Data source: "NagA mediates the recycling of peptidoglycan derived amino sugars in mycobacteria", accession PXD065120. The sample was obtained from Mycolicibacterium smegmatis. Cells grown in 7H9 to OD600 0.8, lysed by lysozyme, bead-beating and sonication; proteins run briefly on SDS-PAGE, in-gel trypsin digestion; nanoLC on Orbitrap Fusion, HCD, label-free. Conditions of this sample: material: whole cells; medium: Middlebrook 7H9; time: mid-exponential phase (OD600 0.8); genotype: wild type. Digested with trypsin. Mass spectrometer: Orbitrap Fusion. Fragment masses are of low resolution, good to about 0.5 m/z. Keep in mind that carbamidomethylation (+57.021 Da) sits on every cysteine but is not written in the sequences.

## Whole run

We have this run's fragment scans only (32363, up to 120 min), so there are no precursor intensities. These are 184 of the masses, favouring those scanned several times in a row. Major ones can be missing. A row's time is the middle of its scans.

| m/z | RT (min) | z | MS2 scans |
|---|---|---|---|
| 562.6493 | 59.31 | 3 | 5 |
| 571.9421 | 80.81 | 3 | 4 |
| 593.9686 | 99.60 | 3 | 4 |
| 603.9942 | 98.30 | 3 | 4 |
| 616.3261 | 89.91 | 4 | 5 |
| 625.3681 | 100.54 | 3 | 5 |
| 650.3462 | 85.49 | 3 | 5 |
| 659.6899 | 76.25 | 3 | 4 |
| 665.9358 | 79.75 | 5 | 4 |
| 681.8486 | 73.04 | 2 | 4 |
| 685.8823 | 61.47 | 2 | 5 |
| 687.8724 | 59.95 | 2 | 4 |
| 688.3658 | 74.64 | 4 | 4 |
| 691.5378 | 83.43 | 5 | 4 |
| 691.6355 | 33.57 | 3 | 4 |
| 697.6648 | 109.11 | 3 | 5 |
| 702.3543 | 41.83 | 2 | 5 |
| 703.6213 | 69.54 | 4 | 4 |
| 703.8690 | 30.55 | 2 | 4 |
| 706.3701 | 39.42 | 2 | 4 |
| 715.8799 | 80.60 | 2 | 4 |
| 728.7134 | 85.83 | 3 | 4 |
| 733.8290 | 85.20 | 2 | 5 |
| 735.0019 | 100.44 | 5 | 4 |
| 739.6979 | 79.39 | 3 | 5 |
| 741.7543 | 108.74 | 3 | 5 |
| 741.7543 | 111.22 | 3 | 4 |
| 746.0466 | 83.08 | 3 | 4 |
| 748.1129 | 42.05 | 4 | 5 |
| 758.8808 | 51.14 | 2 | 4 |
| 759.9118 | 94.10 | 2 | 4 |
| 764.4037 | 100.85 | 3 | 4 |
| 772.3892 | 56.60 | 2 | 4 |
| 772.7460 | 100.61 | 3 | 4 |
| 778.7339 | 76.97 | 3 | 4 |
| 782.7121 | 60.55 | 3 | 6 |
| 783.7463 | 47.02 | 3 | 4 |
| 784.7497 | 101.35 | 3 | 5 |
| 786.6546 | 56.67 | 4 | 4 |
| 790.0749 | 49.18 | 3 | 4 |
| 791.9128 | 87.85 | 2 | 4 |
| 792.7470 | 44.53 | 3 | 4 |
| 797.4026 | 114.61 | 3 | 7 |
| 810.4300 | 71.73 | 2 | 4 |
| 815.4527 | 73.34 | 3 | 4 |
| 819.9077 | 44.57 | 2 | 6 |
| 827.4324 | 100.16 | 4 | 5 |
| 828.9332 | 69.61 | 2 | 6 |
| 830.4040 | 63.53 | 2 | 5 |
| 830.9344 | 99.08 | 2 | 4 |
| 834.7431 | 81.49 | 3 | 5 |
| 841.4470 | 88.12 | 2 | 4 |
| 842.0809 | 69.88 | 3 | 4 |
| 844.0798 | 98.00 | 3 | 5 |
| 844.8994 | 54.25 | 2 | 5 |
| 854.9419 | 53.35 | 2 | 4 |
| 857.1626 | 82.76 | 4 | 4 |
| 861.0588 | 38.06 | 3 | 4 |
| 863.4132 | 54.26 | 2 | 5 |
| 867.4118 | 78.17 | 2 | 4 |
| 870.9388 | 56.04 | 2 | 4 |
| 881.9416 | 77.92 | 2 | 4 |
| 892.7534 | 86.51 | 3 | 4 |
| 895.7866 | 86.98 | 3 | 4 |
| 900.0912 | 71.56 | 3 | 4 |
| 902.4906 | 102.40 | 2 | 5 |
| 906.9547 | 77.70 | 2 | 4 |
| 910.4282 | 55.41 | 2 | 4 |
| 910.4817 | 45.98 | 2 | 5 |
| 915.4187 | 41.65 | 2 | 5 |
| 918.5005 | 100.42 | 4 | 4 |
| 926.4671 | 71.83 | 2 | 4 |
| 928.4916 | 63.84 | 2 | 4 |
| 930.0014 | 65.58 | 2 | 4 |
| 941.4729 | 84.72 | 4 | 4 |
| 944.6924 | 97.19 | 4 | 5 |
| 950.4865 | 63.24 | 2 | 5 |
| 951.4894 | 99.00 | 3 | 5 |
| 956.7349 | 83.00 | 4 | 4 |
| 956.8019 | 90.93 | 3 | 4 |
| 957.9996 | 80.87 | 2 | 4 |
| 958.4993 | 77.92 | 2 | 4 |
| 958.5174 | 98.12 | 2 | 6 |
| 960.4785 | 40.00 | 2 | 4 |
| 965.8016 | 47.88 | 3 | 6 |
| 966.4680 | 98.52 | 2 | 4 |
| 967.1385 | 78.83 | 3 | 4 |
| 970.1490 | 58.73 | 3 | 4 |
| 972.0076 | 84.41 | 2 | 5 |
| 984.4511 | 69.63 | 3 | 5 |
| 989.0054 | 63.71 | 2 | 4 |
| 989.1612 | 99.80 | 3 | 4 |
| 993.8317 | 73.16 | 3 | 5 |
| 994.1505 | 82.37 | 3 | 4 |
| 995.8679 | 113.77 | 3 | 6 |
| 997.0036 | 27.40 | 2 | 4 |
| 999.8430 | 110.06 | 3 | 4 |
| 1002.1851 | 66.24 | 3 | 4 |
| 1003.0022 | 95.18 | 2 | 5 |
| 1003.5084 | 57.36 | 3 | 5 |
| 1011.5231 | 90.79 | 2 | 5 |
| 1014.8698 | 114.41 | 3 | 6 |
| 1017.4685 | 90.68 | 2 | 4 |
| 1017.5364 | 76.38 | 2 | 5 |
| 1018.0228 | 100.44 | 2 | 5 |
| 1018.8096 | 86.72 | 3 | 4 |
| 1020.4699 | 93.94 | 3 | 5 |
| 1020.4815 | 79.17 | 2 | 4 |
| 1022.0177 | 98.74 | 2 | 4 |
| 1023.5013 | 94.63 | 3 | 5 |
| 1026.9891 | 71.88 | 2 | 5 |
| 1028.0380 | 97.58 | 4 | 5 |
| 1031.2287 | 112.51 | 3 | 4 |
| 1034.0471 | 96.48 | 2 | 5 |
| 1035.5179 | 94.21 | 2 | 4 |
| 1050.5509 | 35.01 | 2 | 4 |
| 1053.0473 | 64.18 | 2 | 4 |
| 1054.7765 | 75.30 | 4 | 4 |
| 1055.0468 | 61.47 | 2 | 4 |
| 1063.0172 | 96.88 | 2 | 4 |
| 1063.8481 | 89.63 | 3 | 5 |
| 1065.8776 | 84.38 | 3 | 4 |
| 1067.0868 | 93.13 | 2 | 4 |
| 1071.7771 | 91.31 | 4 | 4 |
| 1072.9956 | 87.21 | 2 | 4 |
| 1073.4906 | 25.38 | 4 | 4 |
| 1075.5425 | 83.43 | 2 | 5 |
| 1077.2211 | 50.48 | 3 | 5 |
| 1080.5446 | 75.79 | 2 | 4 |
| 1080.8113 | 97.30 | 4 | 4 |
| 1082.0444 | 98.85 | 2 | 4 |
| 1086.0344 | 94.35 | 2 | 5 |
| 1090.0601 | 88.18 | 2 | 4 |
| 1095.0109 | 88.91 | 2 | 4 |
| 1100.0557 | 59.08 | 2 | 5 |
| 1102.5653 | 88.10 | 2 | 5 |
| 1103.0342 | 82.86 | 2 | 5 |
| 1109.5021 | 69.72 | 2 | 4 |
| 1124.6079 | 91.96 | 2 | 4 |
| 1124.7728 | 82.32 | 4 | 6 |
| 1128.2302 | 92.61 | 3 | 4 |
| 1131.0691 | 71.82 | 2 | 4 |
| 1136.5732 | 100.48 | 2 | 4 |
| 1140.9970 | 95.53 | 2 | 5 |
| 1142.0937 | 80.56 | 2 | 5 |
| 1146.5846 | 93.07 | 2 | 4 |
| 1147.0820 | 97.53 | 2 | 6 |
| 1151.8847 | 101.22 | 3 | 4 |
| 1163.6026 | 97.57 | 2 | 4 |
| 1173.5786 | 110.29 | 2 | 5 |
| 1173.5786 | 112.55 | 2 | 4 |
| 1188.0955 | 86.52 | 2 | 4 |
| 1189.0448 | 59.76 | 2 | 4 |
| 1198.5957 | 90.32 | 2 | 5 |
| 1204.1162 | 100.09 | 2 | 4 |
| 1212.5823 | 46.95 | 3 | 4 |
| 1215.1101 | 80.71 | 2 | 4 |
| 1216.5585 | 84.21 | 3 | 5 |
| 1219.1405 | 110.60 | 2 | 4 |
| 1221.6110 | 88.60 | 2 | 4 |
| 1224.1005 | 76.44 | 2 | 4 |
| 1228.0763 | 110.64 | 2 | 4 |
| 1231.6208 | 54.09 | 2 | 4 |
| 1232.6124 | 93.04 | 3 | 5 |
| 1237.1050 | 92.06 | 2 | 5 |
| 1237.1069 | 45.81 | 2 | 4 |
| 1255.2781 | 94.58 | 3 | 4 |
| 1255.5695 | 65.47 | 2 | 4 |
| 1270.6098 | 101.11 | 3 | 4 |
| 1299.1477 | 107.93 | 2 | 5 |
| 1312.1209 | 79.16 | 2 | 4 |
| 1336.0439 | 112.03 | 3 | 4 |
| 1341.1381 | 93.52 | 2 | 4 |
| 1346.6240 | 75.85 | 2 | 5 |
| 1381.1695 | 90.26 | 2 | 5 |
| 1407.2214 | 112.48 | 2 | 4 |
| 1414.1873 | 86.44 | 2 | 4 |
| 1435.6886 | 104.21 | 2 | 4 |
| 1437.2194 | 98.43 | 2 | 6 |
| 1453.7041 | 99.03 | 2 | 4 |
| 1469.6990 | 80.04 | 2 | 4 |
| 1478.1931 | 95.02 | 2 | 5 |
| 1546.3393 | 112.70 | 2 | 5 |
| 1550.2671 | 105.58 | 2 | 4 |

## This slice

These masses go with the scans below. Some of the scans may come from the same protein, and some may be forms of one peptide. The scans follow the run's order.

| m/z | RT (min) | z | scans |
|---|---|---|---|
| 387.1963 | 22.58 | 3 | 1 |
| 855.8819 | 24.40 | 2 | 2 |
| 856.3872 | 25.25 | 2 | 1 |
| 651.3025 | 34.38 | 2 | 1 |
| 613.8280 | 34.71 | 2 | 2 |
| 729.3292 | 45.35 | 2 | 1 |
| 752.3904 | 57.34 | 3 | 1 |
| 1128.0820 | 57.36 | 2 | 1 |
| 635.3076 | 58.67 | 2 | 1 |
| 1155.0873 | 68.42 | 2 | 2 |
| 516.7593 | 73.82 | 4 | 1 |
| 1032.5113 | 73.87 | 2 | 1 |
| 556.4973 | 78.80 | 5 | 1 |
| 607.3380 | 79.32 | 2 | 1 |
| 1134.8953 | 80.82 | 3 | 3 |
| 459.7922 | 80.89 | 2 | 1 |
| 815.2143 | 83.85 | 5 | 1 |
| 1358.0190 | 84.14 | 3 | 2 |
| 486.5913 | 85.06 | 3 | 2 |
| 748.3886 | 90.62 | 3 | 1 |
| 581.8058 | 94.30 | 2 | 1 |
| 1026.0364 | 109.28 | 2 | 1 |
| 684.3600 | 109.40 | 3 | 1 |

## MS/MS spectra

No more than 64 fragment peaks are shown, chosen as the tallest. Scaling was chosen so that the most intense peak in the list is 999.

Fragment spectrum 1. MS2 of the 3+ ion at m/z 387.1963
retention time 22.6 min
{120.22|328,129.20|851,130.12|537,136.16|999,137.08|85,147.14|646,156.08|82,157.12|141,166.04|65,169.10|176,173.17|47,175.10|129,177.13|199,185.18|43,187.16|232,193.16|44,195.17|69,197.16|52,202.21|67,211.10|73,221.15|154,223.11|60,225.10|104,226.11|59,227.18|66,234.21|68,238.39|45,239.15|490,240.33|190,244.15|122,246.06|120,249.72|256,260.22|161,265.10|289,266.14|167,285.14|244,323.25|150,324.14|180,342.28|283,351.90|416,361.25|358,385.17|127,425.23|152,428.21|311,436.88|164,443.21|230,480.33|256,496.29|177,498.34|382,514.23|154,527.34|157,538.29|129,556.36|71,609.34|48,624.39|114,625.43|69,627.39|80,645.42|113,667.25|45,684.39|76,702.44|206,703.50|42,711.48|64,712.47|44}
Sequence: YEGVSPVGSHK - very strong
Ions assigned: {"y1-H2O+": 129.20, "imm Y": 136.16, "y1+": 147.14, "y4+": 428.21, "b10-H2O++ or y10++": 498.34, "y5+": 527.34, "y6+": 624.39, "y7+": 711.48}

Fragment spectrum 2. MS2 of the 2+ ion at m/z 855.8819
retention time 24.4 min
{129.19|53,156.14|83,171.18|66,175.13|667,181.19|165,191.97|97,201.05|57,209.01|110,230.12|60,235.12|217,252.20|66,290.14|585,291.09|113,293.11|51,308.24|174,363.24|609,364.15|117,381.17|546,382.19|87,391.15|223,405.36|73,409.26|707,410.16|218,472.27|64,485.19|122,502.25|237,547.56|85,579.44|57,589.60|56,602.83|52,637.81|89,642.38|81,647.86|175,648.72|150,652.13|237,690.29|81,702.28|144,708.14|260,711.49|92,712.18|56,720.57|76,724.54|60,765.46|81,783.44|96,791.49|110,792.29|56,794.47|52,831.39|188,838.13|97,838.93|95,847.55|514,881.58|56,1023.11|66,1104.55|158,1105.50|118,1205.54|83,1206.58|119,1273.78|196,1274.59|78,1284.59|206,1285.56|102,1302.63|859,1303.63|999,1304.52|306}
Sequence: EAAHPTTGDESLPDDR - very strong
Ions assigned: {"y1+": 175.13, "b2+": 201.05, "y2+": 290.14, "a4+": 381.17, "b4-H2O+": 391.15, "y3+": 405.36, "b4+": 409.26, "b4+ M+1": 410.16, "y4-NH3+": 485.19, "y4+": 502.25, "a6+": 579.44, "y12++": 652.13, "b7-H2O+": 690.29, "y6+": 702.28, "b14++ or y13-H2O++": 711.49, "y13++": 720.57, "b8+": 765.46, "y15++": 791.49, "y7+": 831.39, "y10+": 1104.55, "y10+ M+1": 1105.50, "y11+": 1205.54, "y12-H2O+": 1284.59, "y12+": 1302.63}

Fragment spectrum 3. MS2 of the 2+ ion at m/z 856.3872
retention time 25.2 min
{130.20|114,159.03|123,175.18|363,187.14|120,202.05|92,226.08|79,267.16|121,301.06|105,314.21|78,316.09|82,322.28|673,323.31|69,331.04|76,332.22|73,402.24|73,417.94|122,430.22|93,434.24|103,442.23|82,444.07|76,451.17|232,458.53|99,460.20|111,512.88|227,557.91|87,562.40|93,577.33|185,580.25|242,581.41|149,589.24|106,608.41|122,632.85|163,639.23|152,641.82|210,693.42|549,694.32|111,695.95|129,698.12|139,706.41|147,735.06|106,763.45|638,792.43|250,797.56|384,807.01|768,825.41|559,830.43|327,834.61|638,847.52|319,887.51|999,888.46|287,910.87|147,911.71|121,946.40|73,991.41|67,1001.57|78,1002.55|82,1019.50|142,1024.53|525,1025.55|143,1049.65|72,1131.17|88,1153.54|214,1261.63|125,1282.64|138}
Sequence: VSGGEEEHGHLEEFR - very strong
Ions assigned: {"a2+": 159.03, "y1+": 175.18, "b2+": 187.14, "b3-H2O+": 226.08, "b4+": 301.06, "y2+": 322.28, "a5+": 402.24, "b5+": 430.22, "y3-NH3+": 434.24, "y7++": 444.07, "y3+": 451.17, "y8++": 512.88, "y4-H2O+": 562.40, "y9++": 577.33, "y4+": 580.25, "y10-H2O++": 632.85, "y10++": 641.82, "y5+": 693.42, "y5+ M+1": 694.32, "b13++": 695.95, "y11++": 706.41, "y12++": 735.06, "y13++": 763.45, "y14++": 807.01, "b8+": 825.41, "y6+": 830.43, "p-H2O++": 847.52, "y7+": 887.51, "y7+ M+1": 888.46, "a10+": 991.41, "b10-H2O+": 1001.57, "b10+": 1019.50, "y8+": 1024.53, "y8+ M+1": 1025.55, "y9+": 1153.54, "b12+": 1261.63, "y10+": 1282.64}

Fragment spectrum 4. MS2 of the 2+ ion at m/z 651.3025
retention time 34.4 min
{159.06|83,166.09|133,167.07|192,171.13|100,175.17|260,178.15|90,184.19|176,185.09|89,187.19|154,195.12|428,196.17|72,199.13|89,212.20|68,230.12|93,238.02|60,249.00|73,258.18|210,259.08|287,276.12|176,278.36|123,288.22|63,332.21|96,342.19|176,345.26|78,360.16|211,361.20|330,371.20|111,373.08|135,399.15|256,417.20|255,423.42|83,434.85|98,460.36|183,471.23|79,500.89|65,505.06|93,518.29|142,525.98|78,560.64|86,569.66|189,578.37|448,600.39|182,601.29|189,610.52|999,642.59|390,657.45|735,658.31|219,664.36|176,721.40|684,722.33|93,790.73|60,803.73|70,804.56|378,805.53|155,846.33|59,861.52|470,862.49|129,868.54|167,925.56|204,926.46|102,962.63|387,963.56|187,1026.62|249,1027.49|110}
Sequence: QM(ox)TGFGGM(ox)VSVR - very strong
Ions assigned: {"y1+": 175.17, "b2-H2O+": 258.18, "b2-NH3+": 259.08, "b2+": 276.12, "b3-NH3+": 360.16, "y3+": 361.20, "b4-NH3+": 417.20, "y8++": 434.85, "y4+": 460.36, "p-H2O++": 642.59, "y6+": 664.36, "y7+": 721.40, "y7+ M+1": 722.33, "y8+": 868.54, "y9+": 925.56, "y9+ M+1": 926.46, "y10+": 1026.62, "y10+ M+1": 1027.49}

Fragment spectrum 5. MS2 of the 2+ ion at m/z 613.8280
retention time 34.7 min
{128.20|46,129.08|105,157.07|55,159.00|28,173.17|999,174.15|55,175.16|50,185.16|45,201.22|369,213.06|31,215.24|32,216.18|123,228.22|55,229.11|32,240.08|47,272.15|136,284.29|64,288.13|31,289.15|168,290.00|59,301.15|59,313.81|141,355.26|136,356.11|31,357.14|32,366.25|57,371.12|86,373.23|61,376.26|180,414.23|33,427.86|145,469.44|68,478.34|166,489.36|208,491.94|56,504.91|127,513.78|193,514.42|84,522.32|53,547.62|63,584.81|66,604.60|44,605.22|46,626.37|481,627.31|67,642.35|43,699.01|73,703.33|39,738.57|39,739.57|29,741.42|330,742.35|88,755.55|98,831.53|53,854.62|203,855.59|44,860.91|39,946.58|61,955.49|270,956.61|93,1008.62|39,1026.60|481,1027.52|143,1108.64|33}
Sequence: SIATLDHLSGGR - very strong
Ions assigned: {"y1-H2O+": 157.07, "a2+": 173.17, "y1+": 175.16, "b2+": 201.22, "y2-NH3+": 215.24, "b3+ or y3-NH3+": 272.15, "y3+": 289.15, "y6++": 313.81, "b4-H2O+": 355.26, "b4-H2O+ M+1": 356.11, "y7++": 371.12, "b4+": 373.23, "y4+": 376.26, "y8++": 427.86, "y9++": 478.34, "y5+": 489.36, "y10-H2O++": 504.91, "y10++": 513.78, "y6+": 626.37, "y6+ M+1": 627.31, "b7+": 738.57, "y7+": 741.42, "y7+ M+1": 742.35, "y8+": 854.62, "y8+ M+1": 855.59, "y9+": 955.49, "y9+ M+1": 956.61, "y10-H2O+": 1008.62, "y10+": 1026.60, "y10+ M+1": 1027.52}

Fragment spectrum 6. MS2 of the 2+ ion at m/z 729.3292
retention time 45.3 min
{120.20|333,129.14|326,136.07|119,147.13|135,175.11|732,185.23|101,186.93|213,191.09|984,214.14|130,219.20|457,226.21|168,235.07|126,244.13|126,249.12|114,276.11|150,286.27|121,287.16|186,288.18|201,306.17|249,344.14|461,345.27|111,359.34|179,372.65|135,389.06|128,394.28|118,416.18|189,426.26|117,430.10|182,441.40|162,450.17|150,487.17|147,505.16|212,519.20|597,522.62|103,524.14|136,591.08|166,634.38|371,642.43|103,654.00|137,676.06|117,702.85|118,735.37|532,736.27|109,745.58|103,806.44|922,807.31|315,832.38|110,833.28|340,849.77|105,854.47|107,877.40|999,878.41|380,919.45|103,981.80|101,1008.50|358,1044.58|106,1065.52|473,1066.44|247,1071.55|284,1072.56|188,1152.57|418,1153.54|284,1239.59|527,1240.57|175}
Sequence: AFSSGMAATDCALR - very strong
Ions assigned: {"imm F": 120.20, "y1+": 175.11, "a2+": 191.09, "b2+": 219.20, "b3-H2O+ or y2+": 288.18, "b3+": 306.17, "y3+": 359.34, "b5+": 450.17, "y4+": 519.20, "y5+": 634.38, "y6+": 735.37, "y6+ M+1": 736.27, "y7+": 806.44, "y7+ M+1": 807.31, "y8+": 877.40, "y8+ M+1": 878.41, "y9+": 1008.50, "y10+": 1065.52, "y10+ M+1": 1066.44, "y11+": 1152.57, "y11+ M+1": 1153.54, "y12+": 1239.59, "y12+ M+1": 1240.57}

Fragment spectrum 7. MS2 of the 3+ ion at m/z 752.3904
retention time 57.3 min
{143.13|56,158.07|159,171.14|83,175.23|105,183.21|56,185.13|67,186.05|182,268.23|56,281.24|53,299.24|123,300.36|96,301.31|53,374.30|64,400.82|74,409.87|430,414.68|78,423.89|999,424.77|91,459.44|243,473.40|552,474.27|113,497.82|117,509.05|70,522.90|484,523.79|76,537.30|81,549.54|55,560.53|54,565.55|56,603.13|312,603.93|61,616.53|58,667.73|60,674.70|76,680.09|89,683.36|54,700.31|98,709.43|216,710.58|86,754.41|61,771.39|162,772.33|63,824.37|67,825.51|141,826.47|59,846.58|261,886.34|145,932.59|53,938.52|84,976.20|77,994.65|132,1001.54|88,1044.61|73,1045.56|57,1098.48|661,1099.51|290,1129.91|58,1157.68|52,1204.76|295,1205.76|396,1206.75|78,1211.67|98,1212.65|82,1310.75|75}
Sequence: AVLRPGDHVVIPDDAYGGTFR - very strong
Ions assigned: {"a2+": 143.13, "y1-NH3+": 158.07, "b2+": 171.14, "y1+": 175.23, "b8++": 423.89, "b9++": 473.40, "b10++": 522.90, "y5+ or b5+": 537.30, "y6-NH3+": 683.36, "y6+": 700.31, "b7+": 709.43, "b7+ M+1": 710.58, "y7-NH3+": 754.41, "y7+": 771.39, "y7+ M+1": 772.33, "b8+": 846.58, "y8+": 886.34, "y9+": 1001.54, "b10+": 1044.61, "b10+ M+1": 1045.56, "y10+": 1098.48, "y10+ M+1": 1099.51, "b11+": 1157.68, "y11+": 1211.67, "y11+ M+1": 1212.65, "y12+": 1310.75}

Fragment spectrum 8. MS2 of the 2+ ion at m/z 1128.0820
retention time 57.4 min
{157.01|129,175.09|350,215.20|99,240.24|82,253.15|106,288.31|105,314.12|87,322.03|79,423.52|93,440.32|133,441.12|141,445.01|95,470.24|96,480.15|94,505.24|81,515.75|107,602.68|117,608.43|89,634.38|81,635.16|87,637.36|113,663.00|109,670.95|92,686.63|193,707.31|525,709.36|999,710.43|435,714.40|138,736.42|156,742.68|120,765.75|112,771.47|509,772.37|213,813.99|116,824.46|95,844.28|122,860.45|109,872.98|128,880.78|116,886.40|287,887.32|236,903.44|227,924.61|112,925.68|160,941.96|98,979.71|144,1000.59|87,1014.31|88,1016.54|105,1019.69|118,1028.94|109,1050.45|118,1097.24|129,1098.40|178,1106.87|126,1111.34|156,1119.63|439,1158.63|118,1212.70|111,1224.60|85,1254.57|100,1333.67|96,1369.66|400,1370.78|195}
Same neutral mass as scan 7, in a different charge state and at about the same time. Shared peaks include scan 7's b7+, y1+, y7+, y8+ and y10+.
Sequence: AVLRPGDHVVIPDDAYGGTFR - very strong
Ions assigned: {"y1-H2O+": 157.01, "y1+": 175.09, "y2+": 322.03, "b4+": 440.32, "y4+": 480.15, "b7+": 709.36, "b7+ M+1": 710.43, "y7+": 771.47, "y7+ M+1": 772.37, "y8+": 886.40, "a10+": 1016.54, "y10+": 1098.40, "b12+": 1254.57, "b13+": 1369.66, "b13+ M+1": 1370.78}

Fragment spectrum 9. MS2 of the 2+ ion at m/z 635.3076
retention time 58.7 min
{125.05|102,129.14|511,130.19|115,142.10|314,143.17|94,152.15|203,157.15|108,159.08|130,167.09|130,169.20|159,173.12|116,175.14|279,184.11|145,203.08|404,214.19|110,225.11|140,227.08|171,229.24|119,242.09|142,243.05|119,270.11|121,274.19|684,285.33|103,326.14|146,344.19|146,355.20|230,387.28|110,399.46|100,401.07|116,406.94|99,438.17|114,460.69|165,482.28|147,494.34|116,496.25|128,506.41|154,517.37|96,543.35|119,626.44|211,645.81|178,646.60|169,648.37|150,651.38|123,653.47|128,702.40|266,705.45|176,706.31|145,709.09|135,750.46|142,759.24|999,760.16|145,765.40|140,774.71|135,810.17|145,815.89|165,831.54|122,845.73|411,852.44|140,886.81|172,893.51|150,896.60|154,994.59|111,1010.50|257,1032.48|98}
Sequence: QMTGFGGMVSVR - very strong
Ions assigned: {"y1-H2O+": 157.15, "y1+": 175.14, "b2-H2O+": 242.09, "y2+": 274.19, "b3-NH3+ or y3-NH3+": 344.19, "b4-NH3+": 401.07, "p-H2O++": 626.44, "y6+": 648.37, "y7+": 705.45, "y8+": 852.44, "y10+": 1010.50}

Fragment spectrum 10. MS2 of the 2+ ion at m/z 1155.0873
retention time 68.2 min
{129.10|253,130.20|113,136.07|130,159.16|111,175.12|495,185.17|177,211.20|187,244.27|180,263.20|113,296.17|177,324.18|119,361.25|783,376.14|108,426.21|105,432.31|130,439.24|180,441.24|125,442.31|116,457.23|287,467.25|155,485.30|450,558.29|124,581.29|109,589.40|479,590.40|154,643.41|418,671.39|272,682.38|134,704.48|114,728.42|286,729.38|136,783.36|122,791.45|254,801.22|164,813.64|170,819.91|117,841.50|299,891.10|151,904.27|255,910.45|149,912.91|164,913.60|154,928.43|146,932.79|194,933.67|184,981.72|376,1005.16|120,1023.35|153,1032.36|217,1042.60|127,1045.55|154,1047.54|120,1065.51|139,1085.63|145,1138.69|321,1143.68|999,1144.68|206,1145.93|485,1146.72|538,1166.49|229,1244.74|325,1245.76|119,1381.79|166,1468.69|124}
Sequence: VFTHWGISHTPAALSDLDSVR - very strong
Ions assigned: {"imm W": 159.16, "y1+": 175.12, "y3+": 361.25, "a4+": 457.23, "b4-H2O+": 467.25, "b4+": 485.30, "y5+": 589.40, "y5+ M+1": 590.40, "a5+": 643.41, "b5+": 671.39, "y6+": 704.48, "b6+": 728.42, "b6+ M+1": 729.38, "y7+": 791.45, "y16++": 819.91, "b7+": 841.50, "b8-H2O+": 910.45, "b8+": 928.43, "y18++": 981.72, "y19++": 1032.36, "b9-H2O+": 1047.54, "b9+": 1065.51, "y11+": 1143.68, "y11+ M+1": 1144.68, "p-H2O++": 1145.93, "b10+": 1166.49, "y12+": 1244.74, "y12+ M+1": 1245.76, "y13+": 1381.79, "y14+": 1468.69}

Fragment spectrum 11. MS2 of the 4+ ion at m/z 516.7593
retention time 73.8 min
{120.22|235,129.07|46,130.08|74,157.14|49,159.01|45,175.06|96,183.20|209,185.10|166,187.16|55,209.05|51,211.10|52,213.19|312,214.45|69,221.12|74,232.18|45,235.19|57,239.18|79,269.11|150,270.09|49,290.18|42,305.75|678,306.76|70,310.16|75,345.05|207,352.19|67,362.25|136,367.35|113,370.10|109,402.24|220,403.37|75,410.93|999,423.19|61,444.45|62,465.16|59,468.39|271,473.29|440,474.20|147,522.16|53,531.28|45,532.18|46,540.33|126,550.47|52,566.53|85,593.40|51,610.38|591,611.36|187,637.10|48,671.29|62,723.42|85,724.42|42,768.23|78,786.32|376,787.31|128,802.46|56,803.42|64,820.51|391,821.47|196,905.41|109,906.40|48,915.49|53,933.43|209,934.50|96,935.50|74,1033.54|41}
Sequence: MHTLGMDFVPDPIHAGGLR - very strong
Ions assigned: {"imm F": 120.22, "y1-H2O+": 157.14, "y1+": 175.06, "b2+": 269.11, "y6++": 305.75, "y10+++ or y3+": 345.05, "b3-H2O+": 352.19, "y7++": 362.25, "b3+": 370.10, "y4+": 402.24, "y4+ M+1": 403.37, "y8++": 410.93, "y9++": 468.39, "y5+": 473.29, "y5+ M+1": 474.20, "b5+": 540.33, "y11++": 566.53, "y6+": 610.38, "y6+ M+1": 611.36, "y7+": 723.42, "y7+ M+1": 724.42, "b7-H2O+": 768.23, "b7+": 786.32, "b7+ M+1": 787.31, "y8-H2O+": 802.46, "y8-NH3+": 803.42, "y8+": 820.51, "y8+ M+1": 821.47, "a8+": 905.41, "b8+": 933.43, "b8+ M+1": 934.50}

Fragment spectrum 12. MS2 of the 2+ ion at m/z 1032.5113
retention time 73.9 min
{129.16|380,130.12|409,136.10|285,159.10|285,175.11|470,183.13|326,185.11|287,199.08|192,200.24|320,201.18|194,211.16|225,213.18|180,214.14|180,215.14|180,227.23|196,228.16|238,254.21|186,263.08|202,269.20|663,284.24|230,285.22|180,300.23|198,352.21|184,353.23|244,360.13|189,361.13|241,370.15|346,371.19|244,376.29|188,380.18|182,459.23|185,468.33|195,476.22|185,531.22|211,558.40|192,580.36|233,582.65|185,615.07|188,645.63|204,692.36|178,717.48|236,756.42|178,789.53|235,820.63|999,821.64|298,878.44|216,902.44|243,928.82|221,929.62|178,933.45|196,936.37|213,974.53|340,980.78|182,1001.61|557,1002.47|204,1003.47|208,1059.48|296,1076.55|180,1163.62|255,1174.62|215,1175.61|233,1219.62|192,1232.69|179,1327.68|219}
The same neutral mass as scan 11, in a different charge state and at about the same time. Shared peaks include scan 11's b2+, b3+, b8+, y1+, y8+ and y9++.
Sequence: MHTLGMDFVPDPIHAGGLR - strong
Ions assigned: {"y1+": 175.11, "b2+": 269.20, "b3-H2O+": 352.21, "b3+": 370.15, "y9++": 468.33, "y8+": 820.63, "y8+ M+1": 821.64, "b8+": 933.45}

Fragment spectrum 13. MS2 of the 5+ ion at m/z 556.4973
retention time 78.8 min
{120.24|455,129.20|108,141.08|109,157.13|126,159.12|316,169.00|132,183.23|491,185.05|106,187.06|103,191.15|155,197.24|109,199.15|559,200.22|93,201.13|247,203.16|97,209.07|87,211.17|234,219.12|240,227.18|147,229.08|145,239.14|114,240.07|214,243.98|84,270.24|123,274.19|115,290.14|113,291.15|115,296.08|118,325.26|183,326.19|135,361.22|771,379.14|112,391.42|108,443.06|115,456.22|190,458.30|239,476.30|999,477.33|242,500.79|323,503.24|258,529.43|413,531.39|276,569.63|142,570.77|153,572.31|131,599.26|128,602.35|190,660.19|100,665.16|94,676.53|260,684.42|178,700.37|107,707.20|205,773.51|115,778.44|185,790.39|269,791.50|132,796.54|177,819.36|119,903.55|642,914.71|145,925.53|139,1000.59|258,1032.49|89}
Sequence: LIDKVFTHWGISHTPAALSDLDSVR - very strong
Ions assigned: {"imm F": 120.24, "y1-H2O+": 157.13, "imm W": 159.12, "a2+": 199.15, "b2-H2O+": 209.07, "b2+": 227.18, "y2+": 274.19, "y3+": 361.22, "y4-H2O+": 458.30, "y4+": 476.30, "y4+ M+1": 477.33, "b9++": 570.77, "y19++": 1032.49}

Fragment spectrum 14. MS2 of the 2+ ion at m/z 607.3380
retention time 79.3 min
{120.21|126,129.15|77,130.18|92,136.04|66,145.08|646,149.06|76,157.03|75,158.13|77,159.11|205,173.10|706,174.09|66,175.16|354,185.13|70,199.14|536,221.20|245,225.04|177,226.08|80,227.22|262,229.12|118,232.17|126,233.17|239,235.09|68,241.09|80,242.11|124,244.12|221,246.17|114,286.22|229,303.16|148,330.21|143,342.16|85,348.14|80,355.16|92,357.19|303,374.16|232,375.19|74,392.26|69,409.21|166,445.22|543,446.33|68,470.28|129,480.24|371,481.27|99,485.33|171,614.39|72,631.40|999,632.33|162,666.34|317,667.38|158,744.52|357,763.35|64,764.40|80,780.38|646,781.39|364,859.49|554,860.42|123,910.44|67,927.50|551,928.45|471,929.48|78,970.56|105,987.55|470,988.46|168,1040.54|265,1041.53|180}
Sequence: LLQDIWAAAGR - very strong
Ions assigned: {"y1-NH3+": 158.13, "imm W": 159.11, "y1+": 175.16, "a2+": 199.14, "b2+": 227.22, "y2+": 232.17, "y3-NH3+": 286.22, "y3+": 303.16, "b3+": 355.16, "y4-NH3+": 357.19, "y4+": 374.16, "y4+ M+1": 375.19, "y5+": 445.22, "y5+ M+1": 446.33, "b4+": 470.28, "y9-H2O++": 485.33, "y6-NH3+": 614.39, "y6+": 631.40, "y6+ M+1": 632.33, "y7+": 744.52, "y8+": 859.49, "y8+ M+1": 860.42, "y9-NH3+": 970.56, "y9+": 987.55, "y9+ M+1": 988.46}

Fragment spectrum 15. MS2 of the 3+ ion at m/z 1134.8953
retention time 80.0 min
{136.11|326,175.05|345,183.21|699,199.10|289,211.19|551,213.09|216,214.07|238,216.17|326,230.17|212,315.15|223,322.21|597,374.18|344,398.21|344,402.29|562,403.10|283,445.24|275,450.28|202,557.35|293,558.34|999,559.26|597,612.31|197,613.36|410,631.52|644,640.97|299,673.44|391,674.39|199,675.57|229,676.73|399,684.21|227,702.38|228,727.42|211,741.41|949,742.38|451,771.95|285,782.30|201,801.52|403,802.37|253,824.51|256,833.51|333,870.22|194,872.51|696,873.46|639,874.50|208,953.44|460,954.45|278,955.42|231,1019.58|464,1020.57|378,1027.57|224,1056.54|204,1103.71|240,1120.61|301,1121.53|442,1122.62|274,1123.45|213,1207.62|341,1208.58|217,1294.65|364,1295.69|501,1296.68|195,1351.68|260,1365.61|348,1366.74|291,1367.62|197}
Sequence: AIHAGYQPDPATGAVNTPIYASSTFAQDGVGGLR - very strong
Ions assigned: {"imm Y": 136.11, "y1+": 175.05, "b3+": 322.21, "y4+": 402.29, "b5+": 450.28, "y6+": 558.34, "b6+": 613.36, "y7+": 673.44, "y7+ M+1": 674.39, "b7+": 741.41, "b7+ M+1": 742.38, "b16++": 782.30, "y8+": 801.52, "y8+ M+1": 802.37, "y17++": 870.22, "y9+": 872.51, "b9+": 953.44, "b9+ M+1": 954.45, "y10+": 1019.58, "y10+ M+1": 1020.57, "y11+": 1120.61, "b11+": 1121.53, "b11+ M+1": 1122.62, "y12+": 1207.62, "y12+ M+1": 1208.58, "y13+": 1294.65, "y14+ or b27++": 1365.61}

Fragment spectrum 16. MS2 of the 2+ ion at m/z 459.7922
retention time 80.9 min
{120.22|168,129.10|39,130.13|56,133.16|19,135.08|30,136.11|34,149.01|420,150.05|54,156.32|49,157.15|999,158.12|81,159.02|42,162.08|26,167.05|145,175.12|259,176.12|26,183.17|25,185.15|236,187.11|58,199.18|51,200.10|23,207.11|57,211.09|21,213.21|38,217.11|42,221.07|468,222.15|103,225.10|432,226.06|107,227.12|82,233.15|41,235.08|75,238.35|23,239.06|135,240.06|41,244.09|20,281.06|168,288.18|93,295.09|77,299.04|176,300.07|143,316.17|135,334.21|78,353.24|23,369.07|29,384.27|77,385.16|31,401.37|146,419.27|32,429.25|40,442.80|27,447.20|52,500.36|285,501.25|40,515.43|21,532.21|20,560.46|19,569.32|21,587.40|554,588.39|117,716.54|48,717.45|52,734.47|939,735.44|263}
Sequence: AIFSVLLR - very strong
Ions assigned: {"imm F": 120.22, "a2+": 157.15, "b2-H2O+": 167.05, "y1+": 175.12, "b2+": 185.15, "y2+": 288.18, "y3-NH3+": 384.27, "y3+": 401.37, "b4+": 419.27, "y4+": 500.36, "y4+ M+1": 501.25, "y5-H2O+": 569.32, "y5+": 587.40, "y5+ M+1": 588.39, "y6-NH3+": 717.45, "y6+": 734.47, "y6+ M+1": 735.44}

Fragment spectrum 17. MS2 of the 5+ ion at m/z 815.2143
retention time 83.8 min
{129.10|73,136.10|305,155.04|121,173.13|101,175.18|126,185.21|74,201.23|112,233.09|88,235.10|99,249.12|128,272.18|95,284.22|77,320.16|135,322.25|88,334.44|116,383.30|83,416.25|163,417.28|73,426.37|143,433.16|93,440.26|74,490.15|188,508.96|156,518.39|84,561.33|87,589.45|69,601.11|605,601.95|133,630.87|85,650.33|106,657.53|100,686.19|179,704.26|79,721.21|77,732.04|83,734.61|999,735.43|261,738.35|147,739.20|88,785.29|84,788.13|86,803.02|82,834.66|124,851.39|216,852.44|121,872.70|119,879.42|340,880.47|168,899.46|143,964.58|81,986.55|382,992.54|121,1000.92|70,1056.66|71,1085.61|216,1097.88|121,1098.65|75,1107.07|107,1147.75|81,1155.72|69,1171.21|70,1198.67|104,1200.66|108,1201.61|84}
Sequence: QHSENAALIAEFLDGHPAVQTVLYPGLPSHPNHDVAAR - strong
Ions assigned: {"imm Y": 136.10, "y1+": 175.18, "b2-NH3+": 249.12, "y4+": 416.25, "b8++": 426.37, "y8++": 440.26, "y9++": 508.96, "b10++": 518.39, "y11++": 601.11, "y6-H2O+ or b6-NH3+": 650.33, "y12++": 657.53, "b7-NH3+": 721.21, "y14++": 734.61, "b7+": 738.35, "b7+ M+1": 739.20, "b8+": 851.39, "b8+ M+1": 852.44, "y8+": 879.42, "y8+ M+1": 880.47, "b19++": 1000.92, "b31+++": 1097.88, "y11+": 1200.66, "y11+ M+1": 1201.61}

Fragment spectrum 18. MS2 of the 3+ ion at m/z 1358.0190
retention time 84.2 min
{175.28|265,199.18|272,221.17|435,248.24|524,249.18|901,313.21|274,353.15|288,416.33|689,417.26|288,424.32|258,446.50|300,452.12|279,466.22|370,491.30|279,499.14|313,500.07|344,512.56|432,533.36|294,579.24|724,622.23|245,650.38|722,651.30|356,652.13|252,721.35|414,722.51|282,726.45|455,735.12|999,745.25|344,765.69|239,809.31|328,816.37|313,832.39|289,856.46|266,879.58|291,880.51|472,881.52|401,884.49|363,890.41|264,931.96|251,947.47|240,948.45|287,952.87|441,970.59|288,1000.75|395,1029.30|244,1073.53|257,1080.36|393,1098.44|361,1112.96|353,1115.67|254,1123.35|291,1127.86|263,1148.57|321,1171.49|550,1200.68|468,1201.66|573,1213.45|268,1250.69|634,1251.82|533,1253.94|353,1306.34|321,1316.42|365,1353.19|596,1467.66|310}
The same neutral mass as scan 17, in a different charge state and at about the same time. Shared peaks include that scan's b19++, y1+, y4+, y8+ and y11+.
Sequence: QHSENAALIAEFLDGHPAVQTVLYPGLPSHPNHDVAAR - weak
Ions assigned: {"y1+": 175.28, "b3+": 353.15, "y4+": 416.33, "y8+": 879.58, "b9-NH3+": 947.47, "y27+++": 970.59, "b19++": 1000.75, "b21++": 1115.67, "y11+": 1200.68, "y14+": 1467.66}

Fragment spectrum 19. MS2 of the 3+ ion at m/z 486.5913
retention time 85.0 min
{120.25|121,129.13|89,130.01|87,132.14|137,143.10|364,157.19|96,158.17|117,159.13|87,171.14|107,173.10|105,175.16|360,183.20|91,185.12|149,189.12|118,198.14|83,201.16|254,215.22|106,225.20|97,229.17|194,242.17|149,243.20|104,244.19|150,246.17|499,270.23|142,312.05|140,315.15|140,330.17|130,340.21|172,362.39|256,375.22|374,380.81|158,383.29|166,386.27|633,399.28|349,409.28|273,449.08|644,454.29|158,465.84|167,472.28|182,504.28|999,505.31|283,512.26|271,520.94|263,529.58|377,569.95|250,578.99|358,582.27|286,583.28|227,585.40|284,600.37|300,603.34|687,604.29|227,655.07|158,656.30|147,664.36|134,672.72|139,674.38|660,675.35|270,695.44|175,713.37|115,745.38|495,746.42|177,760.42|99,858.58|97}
Sequence: QSLEAALAAVEEAR - very strong
Ions assigned: {"y1-H2O+": 157.19, "y1-NH3+": 158.17, "y1+": 175.16, "b2-H2O+": 198.14, "y2-NH3+": 229.17, "y2+": 246.17, "y3+": 375.22, "y4+": 504.28, "y4+ M+1": 505.31, "b5-NH3+": 512.26, "b6-H2O+": 582.27, "b6+": 600.37, "y5+": 603.34, "y5+ M+1": 604.29, "y6+": 674.38, "y6+ M+1": 675.35, "b7-H2O+": 695.44, "b7+": 713.37, "y7+": 745.38, "y7+ M+1": 746.42, "y8+": 858.58}

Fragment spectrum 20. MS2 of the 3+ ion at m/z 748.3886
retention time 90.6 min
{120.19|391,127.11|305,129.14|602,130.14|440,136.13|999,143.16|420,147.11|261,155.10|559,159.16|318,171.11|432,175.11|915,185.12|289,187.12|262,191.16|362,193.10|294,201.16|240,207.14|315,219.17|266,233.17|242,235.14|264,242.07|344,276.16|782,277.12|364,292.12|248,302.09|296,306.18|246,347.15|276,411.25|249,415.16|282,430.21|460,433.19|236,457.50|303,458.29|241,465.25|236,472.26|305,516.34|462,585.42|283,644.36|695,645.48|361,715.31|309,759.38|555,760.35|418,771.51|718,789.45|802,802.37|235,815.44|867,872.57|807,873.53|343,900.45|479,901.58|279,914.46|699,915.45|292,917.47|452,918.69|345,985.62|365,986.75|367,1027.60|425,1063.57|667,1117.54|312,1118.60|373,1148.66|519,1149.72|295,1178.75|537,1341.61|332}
Sequence: SDRDLLDVLVSIKDEDGTPR - very strong
Ions assigned: {"y1+": 175.11, "b2-H2O+": 185.12, "y3++": 187.12, "y4+": 430.21, "y13++": 715.31, "y7+": 789.45, "b7+": 815.44, "b8+": 914.46, "b8+ M+1": 915.45, "y8+": 917.47, "b18++": 986.75, "b9+": 1027.60, "y10+": 1117.54}

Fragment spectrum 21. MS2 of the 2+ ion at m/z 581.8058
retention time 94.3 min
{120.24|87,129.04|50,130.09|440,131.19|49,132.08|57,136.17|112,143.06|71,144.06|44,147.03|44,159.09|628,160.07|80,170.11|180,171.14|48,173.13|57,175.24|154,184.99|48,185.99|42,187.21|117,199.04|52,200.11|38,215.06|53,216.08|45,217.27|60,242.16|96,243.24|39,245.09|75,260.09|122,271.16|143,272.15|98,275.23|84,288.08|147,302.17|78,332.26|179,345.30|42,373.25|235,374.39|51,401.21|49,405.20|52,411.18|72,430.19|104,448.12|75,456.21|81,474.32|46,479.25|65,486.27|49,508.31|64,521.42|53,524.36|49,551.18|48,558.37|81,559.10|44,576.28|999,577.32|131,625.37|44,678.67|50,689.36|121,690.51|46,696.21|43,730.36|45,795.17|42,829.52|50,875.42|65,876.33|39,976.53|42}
Sequence: WTWIPFGAGK - very strong
Ions assigned: {"imm F": 120.24, "y1-H2O+": 129.04, "y1-NH3+": 130.09, "y1+": 147.03, "a2+": 260.09, "y3+": 275.23, "b2+": 288.08, "y4+": 332.26, "y7++": 345.30, "b3-H2O+": 456.21, "b3+": 474.32, "y5+": 479.25, "y6+": 576.28, "y6+ M+1": 577.32, "y7+": 689.36, "y7+ M+1": 690.51, "y8+": 875.42, "y8+ M+1": 876.33, "y9+": 976.53}

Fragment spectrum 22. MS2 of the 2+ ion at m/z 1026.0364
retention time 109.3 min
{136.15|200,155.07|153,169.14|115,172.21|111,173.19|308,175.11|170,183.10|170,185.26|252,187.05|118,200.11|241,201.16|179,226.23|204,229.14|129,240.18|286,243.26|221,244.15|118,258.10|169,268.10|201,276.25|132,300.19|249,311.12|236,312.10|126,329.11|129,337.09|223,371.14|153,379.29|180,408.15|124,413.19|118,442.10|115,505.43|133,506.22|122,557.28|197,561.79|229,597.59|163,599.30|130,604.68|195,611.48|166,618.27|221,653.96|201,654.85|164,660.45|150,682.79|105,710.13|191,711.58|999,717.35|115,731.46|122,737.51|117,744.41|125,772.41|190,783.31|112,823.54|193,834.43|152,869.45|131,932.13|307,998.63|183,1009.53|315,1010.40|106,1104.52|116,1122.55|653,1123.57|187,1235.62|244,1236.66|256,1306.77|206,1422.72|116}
Sequence: LSVGIEHSADLLADLEQALG - very strong
Ions assigned: {"a2+": 173.19, "b2-H2O+": 183.10, "b2+": 201.16, "b3+": 300.19, "b10++": 505.43, "b6+": 599.30, "b14++": 711.58, "b18++": 932.13, "b10+": 1009.53, "b10+ M+1": 1010.40, "b11-H2O+": 1104.52, "b11+": 1122.55, "b11+ M+1": 1123.57, "b12+": 1235.62, "b13+": 1306.77}

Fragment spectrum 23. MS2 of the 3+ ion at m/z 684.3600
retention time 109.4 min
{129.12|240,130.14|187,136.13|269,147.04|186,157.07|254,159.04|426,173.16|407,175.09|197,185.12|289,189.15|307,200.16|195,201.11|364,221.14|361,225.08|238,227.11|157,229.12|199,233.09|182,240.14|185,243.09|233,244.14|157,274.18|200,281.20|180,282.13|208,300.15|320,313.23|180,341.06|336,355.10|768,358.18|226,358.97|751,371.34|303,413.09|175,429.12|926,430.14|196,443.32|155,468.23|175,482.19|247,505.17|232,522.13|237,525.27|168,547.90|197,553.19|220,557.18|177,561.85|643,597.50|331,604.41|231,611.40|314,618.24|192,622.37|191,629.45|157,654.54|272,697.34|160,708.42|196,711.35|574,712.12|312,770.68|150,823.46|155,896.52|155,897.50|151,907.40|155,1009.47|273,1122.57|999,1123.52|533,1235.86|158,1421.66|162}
Same neutral mass as scan 22, at another charge and at about the same time. Shared peaks include scan 22's b2+, b3+, b10+, b10++, b11+ and b14++.
Sequence: LSVGIEHSADLLADLEQALG - strong
Ions assigned: {"a2+": 173.16, "y2+": 189.15, "b2+": 201.11, "b3-H2O+": 282.13, "b3+": 300.15, "b10++": 505.17, "b11++": 561.85, "b12++": 618.24, "a7+": 708.42, "b14++": 711.35, "b8+": 823.46, "b17++": 896.52, "b10+": 1009.47, "b11+": 1122.57, "b11+ M+1": 1123.52, "b14+": 1421.66}

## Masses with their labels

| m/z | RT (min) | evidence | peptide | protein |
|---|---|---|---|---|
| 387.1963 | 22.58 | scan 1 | YEGVSPVGSHK | tryptophan synthase (I7G1M3) |
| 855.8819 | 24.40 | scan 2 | EAAHPTTGDESLPDDR | Luciferase-like domain-containing protein (A0R3L9) |
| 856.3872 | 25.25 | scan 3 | VSGGEEEHGHLEEFR | Cytochrome P450 51 (A0R4K2) |
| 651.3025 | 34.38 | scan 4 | QM(ox)TGFGGM(ox)VSVR | metB |
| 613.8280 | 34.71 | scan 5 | SIATLDHLSGGR | Luciferase-like domain-containing protein (A0R3L9) |
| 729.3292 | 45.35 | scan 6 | AFSSGMAATDCALR | metB |
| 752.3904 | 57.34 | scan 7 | AVLRPGDHVVIPDDAYGGTFR | metB |
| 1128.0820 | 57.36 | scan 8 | AVLRPGDHVVIPDDAYGGTFR | metB |
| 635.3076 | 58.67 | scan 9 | QMTGFGGMVSVR | metB |
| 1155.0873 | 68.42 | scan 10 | VFTHWGISHTPAALSDLDSVR | metB |
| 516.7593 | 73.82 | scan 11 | MHTLGMDFVPDPIHAGGLR | tryptophan synthase (I7G1M3) |
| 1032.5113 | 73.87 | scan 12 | MHTLGMDFVPDPIHAGGLR | tryptophan synthase (I7G1M3) |
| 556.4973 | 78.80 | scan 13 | LIDKVFTHWGISHTPAALSDLDSVR | metB |
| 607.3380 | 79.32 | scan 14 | LLQDIWAAAGR | Luciferase-like domain-containing protein (A0R3L9) |
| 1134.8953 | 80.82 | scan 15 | AIHAGYQPDPATGAVNTPIYASSTFAQDGVGGLR | metB |
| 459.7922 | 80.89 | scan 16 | AIFSVLLR | Cytochrome P450 51 (A0R4K2) |
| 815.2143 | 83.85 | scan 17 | QHSENAALIAEFLDGHPAVQTVLYPGLPSHPNHDVAAR | metB |
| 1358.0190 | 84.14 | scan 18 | QHSENAALIAEFLDGHPAVQTVLYPGLPSHPNHDVAAR (uncertain) | metB, if the peptide is right |
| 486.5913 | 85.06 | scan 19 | QSLEAALAAVEEAR | metB |
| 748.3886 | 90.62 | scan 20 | SDRDLLDVLVSIKDEDGTPR | Cytochrome P450 51 (A0R4K2) |
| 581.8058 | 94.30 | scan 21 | WTWIPFGAGK | Cytochrome P450 51 (A0R4K2) |
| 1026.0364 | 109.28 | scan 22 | LSVGIEHSADLLADLEQALG | metB |
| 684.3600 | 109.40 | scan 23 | LSVGIEHSADLLADLEQALG | metB |

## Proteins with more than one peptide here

- Scans 1, 11 and 12: 2 peptides of tryptophan synthase (MSMEI_3224, I7G1M3). These scans cover residues 106-116 and 326-344 of its 433 residues.
- Scans 2, 5 and 14: 3 peptides of Luciferase-like domain-containing protein (MSMEG_5520, A0R3L9). These scans cover residues 44-59, 100-111 and 216-226 of its 282 residues.
- Scans 3, 16, 20 and 21: 4 peptides of Cytochrome P450 51 (MSMEG_5863, A0R4K2). These scans cover residues 10-24, 222-241, 383-392 and 407-414 of its 451 residues.
- Scans 4, 6, 7, 8, 9, 10, 13, 15, 17, 19, 22 and 23: 9 peptides of Cystathionine gamma-synthase (metB, I7GDT7). These scans cover residues 14-47, 61-74, 78-137, 260-309 and 365-384 of its 384 residues. Scan 18 may belong here too.